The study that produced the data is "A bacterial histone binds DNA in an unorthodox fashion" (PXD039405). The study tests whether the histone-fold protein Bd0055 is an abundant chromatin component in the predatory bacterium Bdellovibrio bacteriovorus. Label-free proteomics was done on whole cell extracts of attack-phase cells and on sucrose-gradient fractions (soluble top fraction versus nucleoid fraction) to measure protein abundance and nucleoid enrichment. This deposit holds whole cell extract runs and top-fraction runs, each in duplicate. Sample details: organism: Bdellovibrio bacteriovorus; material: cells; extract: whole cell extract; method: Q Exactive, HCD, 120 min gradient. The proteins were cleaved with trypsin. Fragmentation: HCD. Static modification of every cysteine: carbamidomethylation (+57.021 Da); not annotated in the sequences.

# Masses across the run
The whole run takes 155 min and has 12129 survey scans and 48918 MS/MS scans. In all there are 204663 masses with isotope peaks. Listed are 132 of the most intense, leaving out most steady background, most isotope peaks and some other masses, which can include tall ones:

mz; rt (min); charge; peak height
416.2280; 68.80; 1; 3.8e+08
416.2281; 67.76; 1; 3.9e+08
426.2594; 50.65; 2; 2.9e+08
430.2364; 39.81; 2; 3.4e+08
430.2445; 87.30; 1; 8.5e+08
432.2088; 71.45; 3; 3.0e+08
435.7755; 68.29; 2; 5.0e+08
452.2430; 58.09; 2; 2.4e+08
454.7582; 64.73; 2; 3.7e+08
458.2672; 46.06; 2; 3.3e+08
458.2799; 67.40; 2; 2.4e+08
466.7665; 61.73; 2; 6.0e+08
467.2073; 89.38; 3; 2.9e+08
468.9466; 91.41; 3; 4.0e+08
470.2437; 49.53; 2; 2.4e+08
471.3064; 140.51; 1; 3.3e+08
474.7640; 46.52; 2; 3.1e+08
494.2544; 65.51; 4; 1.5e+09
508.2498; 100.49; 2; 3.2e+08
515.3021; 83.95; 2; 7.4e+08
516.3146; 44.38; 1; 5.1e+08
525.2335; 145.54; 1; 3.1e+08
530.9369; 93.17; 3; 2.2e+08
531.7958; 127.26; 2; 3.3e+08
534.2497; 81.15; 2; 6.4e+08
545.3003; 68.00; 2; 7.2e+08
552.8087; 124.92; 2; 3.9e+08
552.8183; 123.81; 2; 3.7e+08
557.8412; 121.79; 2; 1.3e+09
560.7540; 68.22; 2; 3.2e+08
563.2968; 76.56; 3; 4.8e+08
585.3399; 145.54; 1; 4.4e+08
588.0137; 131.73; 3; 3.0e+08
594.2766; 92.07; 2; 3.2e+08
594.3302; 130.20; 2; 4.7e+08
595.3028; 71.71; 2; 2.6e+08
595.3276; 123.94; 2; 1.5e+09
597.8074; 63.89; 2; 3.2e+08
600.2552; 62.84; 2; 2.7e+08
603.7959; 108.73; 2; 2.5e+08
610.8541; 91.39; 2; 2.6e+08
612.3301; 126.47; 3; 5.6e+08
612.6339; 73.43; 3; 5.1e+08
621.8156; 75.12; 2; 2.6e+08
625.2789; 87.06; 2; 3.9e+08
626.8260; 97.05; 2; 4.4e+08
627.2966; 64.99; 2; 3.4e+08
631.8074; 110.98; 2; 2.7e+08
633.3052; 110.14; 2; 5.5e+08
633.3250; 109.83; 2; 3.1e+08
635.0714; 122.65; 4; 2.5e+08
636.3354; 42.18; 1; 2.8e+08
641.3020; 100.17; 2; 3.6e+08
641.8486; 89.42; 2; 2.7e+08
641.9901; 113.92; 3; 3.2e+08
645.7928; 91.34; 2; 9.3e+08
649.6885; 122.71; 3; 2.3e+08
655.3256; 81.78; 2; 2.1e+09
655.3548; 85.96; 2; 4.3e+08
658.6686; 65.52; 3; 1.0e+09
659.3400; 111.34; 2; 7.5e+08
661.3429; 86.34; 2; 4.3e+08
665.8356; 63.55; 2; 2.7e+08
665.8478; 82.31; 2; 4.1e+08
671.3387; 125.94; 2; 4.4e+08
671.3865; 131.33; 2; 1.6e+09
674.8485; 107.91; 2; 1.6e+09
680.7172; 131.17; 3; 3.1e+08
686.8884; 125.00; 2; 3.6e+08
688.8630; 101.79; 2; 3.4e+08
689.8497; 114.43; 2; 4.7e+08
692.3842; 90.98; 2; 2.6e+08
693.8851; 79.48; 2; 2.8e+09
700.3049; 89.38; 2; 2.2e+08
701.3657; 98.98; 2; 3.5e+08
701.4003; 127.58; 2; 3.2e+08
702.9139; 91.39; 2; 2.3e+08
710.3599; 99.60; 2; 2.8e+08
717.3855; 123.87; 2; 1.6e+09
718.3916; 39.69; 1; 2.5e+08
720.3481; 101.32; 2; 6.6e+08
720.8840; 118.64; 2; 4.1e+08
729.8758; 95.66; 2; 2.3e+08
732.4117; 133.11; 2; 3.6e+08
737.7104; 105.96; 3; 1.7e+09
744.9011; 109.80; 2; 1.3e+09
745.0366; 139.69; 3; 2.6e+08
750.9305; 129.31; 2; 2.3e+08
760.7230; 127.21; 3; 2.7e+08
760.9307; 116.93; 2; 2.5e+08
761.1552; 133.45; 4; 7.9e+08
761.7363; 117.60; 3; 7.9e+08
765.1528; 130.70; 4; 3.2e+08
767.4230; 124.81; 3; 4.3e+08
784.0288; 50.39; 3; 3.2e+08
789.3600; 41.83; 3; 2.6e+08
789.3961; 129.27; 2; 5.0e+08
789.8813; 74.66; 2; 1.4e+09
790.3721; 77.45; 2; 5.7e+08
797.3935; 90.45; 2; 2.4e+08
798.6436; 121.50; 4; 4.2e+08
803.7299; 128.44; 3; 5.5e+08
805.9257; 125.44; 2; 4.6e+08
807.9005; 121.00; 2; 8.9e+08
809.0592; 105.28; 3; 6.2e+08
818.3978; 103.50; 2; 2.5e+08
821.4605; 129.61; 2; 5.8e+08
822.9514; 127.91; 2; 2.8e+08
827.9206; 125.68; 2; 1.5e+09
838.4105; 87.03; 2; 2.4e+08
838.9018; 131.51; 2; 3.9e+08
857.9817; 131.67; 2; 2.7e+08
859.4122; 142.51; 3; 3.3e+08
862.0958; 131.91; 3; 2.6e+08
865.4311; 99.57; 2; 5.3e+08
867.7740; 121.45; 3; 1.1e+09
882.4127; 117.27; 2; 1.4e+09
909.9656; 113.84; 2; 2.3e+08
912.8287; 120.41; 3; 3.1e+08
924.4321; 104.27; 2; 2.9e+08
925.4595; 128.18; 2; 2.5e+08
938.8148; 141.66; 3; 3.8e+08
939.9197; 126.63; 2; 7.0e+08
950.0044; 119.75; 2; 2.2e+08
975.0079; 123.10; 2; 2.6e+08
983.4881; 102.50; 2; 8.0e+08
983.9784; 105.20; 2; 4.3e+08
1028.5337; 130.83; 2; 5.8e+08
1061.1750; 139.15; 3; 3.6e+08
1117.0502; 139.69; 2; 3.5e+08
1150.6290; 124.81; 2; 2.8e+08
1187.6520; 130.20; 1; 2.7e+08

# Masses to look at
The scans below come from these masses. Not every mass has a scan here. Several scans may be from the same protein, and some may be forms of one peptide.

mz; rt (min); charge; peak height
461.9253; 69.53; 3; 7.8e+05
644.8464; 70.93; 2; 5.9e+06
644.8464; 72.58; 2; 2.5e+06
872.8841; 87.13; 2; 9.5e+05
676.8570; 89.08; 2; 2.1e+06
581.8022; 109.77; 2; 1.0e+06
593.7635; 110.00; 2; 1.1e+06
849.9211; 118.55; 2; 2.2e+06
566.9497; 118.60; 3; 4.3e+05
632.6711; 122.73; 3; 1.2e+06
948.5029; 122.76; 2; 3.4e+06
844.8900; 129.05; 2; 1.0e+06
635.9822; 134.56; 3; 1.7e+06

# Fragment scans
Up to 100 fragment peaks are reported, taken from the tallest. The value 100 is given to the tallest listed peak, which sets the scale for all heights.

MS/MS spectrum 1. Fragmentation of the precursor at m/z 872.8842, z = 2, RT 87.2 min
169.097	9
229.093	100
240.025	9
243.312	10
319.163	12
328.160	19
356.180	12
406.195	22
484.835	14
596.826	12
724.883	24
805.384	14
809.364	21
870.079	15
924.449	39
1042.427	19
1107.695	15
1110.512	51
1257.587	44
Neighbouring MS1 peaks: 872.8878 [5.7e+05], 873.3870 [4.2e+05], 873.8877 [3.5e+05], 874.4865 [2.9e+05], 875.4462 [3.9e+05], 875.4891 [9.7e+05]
Marked peaks:
229.093: b2
319.163: y3
328.160: b3
406.195: y4
924.449: y10
1110.512: y12
1257.587: y13
First choice: NNVCFGEGGAGLYSDGK [fairly confident]
Source protein: Uncharacterized FAD-dependent dehydrogenase (Bd1860, Q6MLZ3)

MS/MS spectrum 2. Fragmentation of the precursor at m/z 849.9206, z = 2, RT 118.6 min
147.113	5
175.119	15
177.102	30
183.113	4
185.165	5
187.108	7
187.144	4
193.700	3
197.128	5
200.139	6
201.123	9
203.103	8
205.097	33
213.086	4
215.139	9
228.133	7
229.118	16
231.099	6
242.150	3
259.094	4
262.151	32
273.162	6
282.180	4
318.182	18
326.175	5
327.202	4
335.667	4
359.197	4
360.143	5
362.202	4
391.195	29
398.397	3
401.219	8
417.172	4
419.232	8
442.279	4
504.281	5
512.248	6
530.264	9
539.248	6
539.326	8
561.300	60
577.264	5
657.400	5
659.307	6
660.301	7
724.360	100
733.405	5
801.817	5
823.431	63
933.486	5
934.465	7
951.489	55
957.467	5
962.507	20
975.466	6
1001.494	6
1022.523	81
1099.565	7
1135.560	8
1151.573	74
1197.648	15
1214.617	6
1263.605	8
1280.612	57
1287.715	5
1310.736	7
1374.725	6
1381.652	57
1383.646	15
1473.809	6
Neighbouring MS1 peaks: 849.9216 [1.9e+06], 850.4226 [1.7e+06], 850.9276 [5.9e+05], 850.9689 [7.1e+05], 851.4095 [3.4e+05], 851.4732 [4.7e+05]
Marked peaks:
175.119: y1
177.102: a2
187.144: internal-LT-CO
197.128: internal-LT-H2O
200.139: internal-QV-CO
203.103: internal-TE-CO
205.097: b2
213.086: internal-TE-H2O
215.139: internal-LT
228.133: internal-QV
231.099: internal-TE
259.094: internal-EE
262.151: y2
318.182: b3
391.195: y3
401.219: b4-H2O
419.232: b4
504.281: y4
530.264: b5-H2O
561.300: y5
659.307: b6-H2O
724.360: y6
823.431: y7
933.486: y8-H2O
934.465: y8-NH3
951.489: y8
957.467: b9-H2O
975.466: b9
1022.523: y9
1151.573: y10
1263.605: y11-NH3
1280.612: y11
1381.652: y12
First choice: GFLTEEAQVYGIESR [confident]
Source protein: Uncharacterized FAD-dependent dehydrogenase (Bd1860, Q6MLZ3)

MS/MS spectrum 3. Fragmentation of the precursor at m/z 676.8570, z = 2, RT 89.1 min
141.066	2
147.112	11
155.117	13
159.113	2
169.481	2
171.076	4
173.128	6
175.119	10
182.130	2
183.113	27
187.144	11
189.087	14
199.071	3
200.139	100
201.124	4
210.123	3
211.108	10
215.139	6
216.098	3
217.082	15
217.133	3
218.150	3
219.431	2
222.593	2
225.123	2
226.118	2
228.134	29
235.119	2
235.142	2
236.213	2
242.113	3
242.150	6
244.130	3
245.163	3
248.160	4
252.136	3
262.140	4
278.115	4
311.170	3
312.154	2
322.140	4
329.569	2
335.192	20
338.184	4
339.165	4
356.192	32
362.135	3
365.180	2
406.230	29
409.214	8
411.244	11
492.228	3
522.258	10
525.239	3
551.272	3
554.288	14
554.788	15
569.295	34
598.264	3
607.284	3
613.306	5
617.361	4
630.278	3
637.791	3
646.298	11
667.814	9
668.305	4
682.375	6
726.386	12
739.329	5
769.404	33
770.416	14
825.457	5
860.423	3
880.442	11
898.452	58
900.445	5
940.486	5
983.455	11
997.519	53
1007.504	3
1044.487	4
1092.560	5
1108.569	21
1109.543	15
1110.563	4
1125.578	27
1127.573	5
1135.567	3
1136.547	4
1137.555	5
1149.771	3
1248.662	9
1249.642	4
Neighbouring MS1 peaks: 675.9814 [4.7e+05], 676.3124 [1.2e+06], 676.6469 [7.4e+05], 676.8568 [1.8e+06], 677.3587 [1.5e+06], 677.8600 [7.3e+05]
Marked peaks:
147.112: y1
171.076: internal-ST-H2O
173.128: internal-SL-CO
183.113: internal-SL-H2O
189.087: internal-ST
199.071: internal-ES-H2O
200.139: a2
201.124: internal-SL
210.123: b2-H2O
211.108: b2-NH3
217.082: internal-ES
228.134: b2
242.150: internal-LQ
248.160: y2
322.140: internal-YAS
335.192: y3
338.184: b3-H2O
339.165: b3-NH3
356.192: b3
406.230: y4
554.288: y10-H2O++
554.788: y10-H2O++ 13C
569.295: y5
682.375: y6
769.404: y7
880.442: y8-H2O
898.452: y8
997.519: y9
1125.578: y10
First choice: NLQVESLYASTK [confident]
Source protein: FecR protein domain-containing protein (Bd2101, Q6MLB3)

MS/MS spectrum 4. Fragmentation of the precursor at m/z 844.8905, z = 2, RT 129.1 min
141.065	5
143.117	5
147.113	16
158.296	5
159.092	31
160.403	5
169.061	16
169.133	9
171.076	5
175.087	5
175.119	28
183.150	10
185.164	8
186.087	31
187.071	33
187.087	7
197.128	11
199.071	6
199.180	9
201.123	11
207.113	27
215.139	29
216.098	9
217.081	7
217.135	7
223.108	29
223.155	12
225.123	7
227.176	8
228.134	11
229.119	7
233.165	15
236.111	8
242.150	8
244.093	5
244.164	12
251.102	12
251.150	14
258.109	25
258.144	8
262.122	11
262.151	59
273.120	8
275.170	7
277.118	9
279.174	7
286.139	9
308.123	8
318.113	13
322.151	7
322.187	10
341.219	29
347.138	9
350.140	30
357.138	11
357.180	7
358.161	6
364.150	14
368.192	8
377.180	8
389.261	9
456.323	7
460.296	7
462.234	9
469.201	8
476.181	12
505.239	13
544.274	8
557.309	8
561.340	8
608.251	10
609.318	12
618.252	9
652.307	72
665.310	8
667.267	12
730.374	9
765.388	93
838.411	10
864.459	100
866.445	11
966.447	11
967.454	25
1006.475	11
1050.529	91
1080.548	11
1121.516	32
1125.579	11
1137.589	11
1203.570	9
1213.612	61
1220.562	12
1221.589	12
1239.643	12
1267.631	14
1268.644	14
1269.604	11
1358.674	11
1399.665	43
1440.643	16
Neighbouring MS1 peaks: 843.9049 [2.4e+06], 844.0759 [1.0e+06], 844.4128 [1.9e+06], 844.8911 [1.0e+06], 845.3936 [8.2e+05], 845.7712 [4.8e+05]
Marked peaks:
141.065: b2-H2O
159.092: imm W
175.119: y1
262.122: a3
262.151: y2
318.113: internal-MGE
347.138: b4
377.180: y3
476.181: b5
505.239: y4
652.307: y5
765.388: y6
864.459: y7
1050.529: y8
1213.612: y9
1399.665: y11
First choice: ASMGEYWVIFQDSR [confident]
Source protein: FecR protein domain-containing protein (Bd2101, Q6MLB3)

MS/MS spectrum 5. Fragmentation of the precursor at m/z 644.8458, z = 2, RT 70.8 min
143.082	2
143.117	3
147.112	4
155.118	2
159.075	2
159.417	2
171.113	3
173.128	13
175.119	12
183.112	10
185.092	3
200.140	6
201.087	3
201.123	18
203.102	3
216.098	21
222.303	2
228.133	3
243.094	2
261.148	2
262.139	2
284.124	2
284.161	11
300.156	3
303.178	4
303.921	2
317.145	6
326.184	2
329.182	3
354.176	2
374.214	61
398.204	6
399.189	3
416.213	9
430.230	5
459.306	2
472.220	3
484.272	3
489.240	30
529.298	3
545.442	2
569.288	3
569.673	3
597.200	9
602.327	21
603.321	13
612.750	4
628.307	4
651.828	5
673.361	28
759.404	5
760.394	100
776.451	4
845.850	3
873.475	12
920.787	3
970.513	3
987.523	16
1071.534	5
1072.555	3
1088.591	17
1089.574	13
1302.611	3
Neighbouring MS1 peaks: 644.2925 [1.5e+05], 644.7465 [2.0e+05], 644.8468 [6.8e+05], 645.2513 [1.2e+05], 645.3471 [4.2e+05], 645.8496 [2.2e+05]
Marked peaks: nothing assigned
First choice: unknown

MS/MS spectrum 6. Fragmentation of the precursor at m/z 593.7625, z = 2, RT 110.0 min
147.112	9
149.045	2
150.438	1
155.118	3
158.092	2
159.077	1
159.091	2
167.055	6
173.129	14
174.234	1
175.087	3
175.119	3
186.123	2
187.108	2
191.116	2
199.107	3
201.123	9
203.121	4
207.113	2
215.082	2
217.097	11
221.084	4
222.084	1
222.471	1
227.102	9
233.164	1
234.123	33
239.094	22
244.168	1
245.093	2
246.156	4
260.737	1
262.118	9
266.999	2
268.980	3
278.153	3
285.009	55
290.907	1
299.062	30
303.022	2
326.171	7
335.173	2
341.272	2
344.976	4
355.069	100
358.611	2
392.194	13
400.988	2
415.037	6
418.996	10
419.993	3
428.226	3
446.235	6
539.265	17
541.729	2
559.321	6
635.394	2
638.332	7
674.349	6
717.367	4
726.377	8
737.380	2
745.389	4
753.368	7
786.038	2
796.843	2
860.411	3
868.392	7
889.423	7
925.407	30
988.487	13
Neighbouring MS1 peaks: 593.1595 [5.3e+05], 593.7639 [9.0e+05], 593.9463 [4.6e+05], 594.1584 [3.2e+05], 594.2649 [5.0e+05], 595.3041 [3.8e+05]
Marked peaks:
147.112: y1
234.123: a2
245.093: b2-NH3
262.118: b2
278.153: y2
335.173: y3
392.194: y4
539.265: y5
638.332: y6
753.368: y7
868.392: y8
925.407: y9
First choice: NFGDDVFGGMK [confident]
Source protein: Uncharacterized FAD-dependent dehydrogenase (Bd1860, Q6MLZ3)

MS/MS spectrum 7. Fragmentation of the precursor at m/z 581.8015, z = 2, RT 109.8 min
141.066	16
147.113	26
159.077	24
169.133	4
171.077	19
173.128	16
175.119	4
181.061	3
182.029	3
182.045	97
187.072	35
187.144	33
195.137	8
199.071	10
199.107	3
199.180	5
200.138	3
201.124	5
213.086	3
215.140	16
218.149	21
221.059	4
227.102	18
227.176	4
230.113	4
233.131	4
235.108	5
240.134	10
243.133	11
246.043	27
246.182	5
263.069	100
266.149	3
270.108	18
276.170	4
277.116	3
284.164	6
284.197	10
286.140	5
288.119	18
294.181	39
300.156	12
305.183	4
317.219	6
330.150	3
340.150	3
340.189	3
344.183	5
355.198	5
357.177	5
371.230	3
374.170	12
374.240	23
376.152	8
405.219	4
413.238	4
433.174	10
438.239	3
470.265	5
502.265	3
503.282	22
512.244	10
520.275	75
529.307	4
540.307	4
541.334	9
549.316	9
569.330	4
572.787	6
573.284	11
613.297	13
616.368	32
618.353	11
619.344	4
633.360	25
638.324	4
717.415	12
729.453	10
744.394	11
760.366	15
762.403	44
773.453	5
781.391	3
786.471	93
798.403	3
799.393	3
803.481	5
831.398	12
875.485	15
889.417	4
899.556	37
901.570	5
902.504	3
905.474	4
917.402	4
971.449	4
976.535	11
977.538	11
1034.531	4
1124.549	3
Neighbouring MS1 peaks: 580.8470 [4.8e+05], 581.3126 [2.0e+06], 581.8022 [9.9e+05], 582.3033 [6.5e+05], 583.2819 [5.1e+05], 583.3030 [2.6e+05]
Marked peaks:
147.113: y1
159.077: a2
187.072: b2
270.108: b3-H2O
276.170: y2-H2O
288.119: b3
294.181: y2
340.189: internal-ELP
344.183: internal-ETL
374.170: internal-PEF
502.265: y4-H2O
520.275: y4
573.284: parent-NH3++
633.360: y5
744.394: y6-H2O
762.403: y6
875.485: y7
976.535: y8
977.538: y8 13C
First choice: GETLELPEFK [confident]
Source protein: Uncharacterized FAD-dependent dehydrogenase (Bd1860, Q6MLZ3)

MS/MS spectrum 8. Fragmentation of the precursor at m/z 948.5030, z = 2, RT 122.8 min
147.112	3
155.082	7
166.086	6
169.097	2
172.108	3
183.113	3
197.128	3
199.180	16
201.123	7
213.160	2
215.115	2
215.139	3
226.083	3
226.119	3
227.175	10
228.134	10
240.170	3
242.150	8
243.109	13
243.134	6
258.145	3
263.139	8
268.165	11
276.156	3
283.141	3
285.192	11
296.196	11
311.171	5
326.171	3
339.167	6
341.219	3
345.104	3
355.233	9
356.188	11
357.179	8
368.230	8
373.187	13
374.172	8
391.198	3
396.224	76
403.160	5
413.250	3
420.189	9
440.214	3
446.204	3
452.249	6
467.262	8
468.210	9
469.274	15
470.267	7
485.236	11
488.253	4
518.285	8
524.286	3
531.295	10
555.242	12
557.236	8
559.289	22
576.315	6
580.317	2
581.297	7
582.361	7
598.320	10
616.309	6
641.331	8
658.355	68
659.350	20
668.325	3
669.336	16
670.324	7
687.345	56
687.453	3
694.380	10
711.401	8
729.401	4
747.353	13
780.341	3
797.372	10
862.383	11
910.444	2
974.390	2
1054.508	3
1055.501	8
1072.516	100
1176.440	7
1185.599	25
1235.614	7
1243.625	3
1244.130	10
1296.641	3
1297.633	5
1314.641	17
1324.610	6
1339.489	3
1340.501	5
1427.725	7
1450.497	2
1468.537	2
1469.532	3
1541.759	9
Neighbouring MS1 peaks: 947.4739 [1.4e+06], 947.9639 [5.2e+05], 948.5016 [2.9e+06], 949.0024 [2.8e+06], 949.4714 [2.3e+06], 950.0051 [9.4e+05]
Marked peaks:
147.112: y1
199.180: a2
227.175: b2
258.145: y2-H2O
276.156: y2
326.171: internal-PID
339.167: internal-NLE-H2O
345.104: internal-DND
355.233: b3
357.179: internal-NLE
440.214: internal-PIDN
452.249: b4-NH3
469.274: b4
485.236: internal-QNLE
518.285: y4
555.242: internal-PIDND
582.361: b5
668.325: internal-PIDNDL
694.380: b6-NH3
711.401: b6
747.353: y6
862.383: y7
1054.508: y9-H2O
1055.501: y9-NH3
1072.516: y9
1185.599: y10
1296.641: y11-H2O
1314.641: y11
1427.725: y12
1541.759: y13
First choice: IIQNLEIPIDNDLEEK [confident]
Source protein: Uncharacterized FAD-dependent dehydrogenase (Bd1860, Q6MLZ3)

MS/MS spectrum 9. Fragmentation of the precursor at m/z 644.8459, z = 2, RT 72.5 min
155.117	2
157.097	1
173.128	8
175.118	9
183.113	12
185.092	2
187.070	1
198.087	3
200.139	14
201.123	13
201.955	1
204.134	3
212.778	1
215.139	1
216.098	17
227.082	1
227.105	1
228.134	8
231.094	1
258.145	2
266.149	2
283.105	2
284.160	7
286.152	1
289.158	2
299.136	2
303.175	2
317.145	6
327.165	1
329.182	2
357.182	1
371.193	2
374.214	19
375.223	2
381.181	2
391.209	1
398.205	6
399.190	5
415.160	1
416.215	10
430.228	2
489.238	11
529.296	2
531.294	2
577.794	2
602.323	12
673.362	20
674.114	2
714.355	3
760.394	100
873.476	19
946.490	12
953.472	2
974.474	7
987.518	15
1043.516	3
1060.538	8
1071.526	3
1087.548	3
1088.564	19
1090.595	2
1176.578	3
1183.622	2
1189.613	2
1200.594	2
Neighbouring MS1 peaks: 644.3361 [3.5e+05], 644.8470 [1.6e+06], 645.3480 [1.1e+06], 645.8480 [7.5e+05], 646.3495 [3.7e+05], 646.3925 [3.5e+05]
Marked peaks:
175.118: y1
258.145: b2
329.182: b3
398.205: b4-H2O
399.190: b4-NH3
416.215: b4
529.296: b5
760.394: y5
873.476: y6
First choice: KEASIVWHYR [doubtful]
Source protein: Uncharacterized protein (AZI86_13305, A0A150WJP3), if the peptide is right

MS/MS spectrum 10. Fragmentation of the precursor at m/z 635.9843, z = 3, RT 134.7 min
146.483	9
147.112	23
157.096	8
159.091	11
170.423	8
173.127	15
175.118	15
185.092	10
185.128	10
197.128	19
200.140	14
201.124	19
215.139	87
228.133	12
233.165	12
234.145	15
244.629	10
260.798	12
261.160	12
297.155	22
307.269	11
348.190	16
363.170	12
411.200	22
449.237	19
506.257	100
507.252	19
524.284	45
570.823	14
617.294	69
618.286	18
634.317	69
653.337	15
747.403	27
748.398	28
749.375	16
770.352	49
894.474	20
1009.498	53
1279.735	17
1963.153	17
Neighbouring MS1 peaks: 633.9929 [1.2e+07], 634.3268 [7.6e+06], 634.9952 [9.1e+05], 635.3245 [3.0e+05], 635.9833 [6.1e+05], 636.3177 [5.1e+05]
Marked peaks:
147.112: y1
200.140: internal-NL-CO
215.139: a2
228.133: internal-NL
233.165: internal-FL-CO
234.145: y2
244.629: y5-H2O++
261.160: internal-FL
297.155: internal-PAQ
348.190: y3
411.200: internal-PAQN
449.237: y4
506.257: y5
524.284: internal-PAQNL
617.294: y6-NH3
634.317: y6
653.337: b6
747.403: y7
748.398: b7-H2O
749.375: b7-NH3
894.474: y8
1009.498: y9
First choice: ELPAQNLMDFLQGTNSK [confident]
Source protein: Uncharacterized FAD-dependent dehydrogenase (Bd1860, Q6MLZ3)

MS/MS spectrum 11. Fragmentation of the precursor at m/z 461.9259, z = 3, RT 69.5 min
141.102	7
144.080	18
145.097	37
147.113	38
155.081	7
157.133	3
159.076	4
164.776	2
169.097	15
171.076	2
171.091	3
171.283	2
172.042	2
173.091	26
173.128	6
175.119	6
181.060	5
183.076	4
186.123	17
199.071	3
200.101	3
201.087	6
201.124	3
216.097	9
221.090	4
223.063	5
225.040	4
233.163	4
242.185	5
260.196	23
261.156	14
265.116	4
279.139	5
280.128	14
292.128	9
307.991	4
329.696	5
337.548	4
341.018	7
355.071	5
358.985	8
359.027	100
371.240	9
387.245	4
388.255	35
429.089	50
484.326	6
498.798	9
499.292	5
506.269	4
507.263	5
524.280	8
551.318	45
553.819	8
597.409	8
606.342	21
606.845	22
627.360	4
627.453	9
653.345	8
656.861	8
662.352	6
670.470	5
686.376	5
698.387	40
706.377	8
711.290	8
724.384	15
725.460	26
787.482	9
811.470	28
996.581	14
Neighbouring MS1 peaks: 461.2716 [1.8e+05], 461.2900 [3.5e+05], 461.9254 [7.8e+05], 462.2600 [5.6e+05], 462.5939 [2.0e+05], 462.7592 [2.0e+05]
Marked peaks:
145.097: a2
147.113: y1
155.081: b2-H2O
173.091: b2
242.185: y2-H2O
260.196: y2
606.342: y10++
606.845: y10++ 13C
656.861: y11++
787.482: y7
First choice: ATTHWLSLDVLK [doubtful]
Source protein: Isonitrile hydratase (inhA, A0AAQ1NVU2, Leptospira interrogans), if the peptide is right

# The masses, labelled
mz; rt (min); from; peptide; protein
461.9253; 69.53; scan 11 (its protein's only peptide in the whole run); ATTHWLSLDVLK (only a guess); inhA, if the peptide is right (rests on one peptide)
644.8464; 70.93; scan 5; unassigned; -
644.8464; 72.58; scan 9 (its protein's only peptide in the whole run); KEASIVWHYR (only a guess); Uncharacterized protein (A0A150WJP3), if the peptide is right (rests on one peptide)
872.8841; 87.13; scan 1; NNVCFGEGGAGLYSDGK; Uncharacterized FAD-dependent dehydrogenase (Q6MLZ3)
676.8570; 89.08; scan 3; NLQVESLYASTK; FecR protein domain-containing protein (Q6MLB3)
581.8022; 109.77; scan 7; GETLELPEFK; Uncharacterized FAD-dependent dehydrogenase (Q6MLZ3)
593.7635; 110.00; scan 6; NFGDDVFGGMK; Uncharacterized FAD-dependent dehydrogenase (Q6MLZ3)
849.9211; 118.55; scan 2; GFLTEEAQVYGIESR; Uncharacterized FAD-dependent dehydrogenase (Q6MLZ3)
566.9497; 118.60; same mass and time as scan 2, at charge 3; GFLTEEAQVYGIESR; Uncharacterized FAD-dependent dehydrogenase (Q6MLZ3)
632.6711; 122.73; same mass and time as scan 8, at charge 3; IIQNLEIPIDNDLEEK; Uncharacterized FAD-dependent dehydrogenase (Q6MLZ3)
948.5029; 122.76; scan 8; IIQNLEIPIDNDLEEK; Uncharacterized FAD-dependent dehydrogenase (Q6MLZ3)
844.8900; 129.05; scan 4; ASMGEYWVIFQDSR; FecR protein domain-containing protein (Q6MLB3)
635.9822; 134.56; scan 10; ELPAQNLMDFLQGTNSK; Uncharacterized FAD-dependent dehydrogenase (Q6MLZ3)

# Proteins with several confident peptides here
- Scans 1, 2, 6, 7, 8 and 10: 6 peptides of Uncharacterized FAD-dependent dehydrogenase (Bd1860, Q6MLZ3). These scans cover residues 4-19, 57-66, 129-145, 355-365, 386-402 and 447-461 of its 514 residues.
- Scans 3 and 4: 2 peptides of FecR protein domain-containing protein (Bd2101, Q6MLB3). These scans cover residues 84-109 of its 241 residues.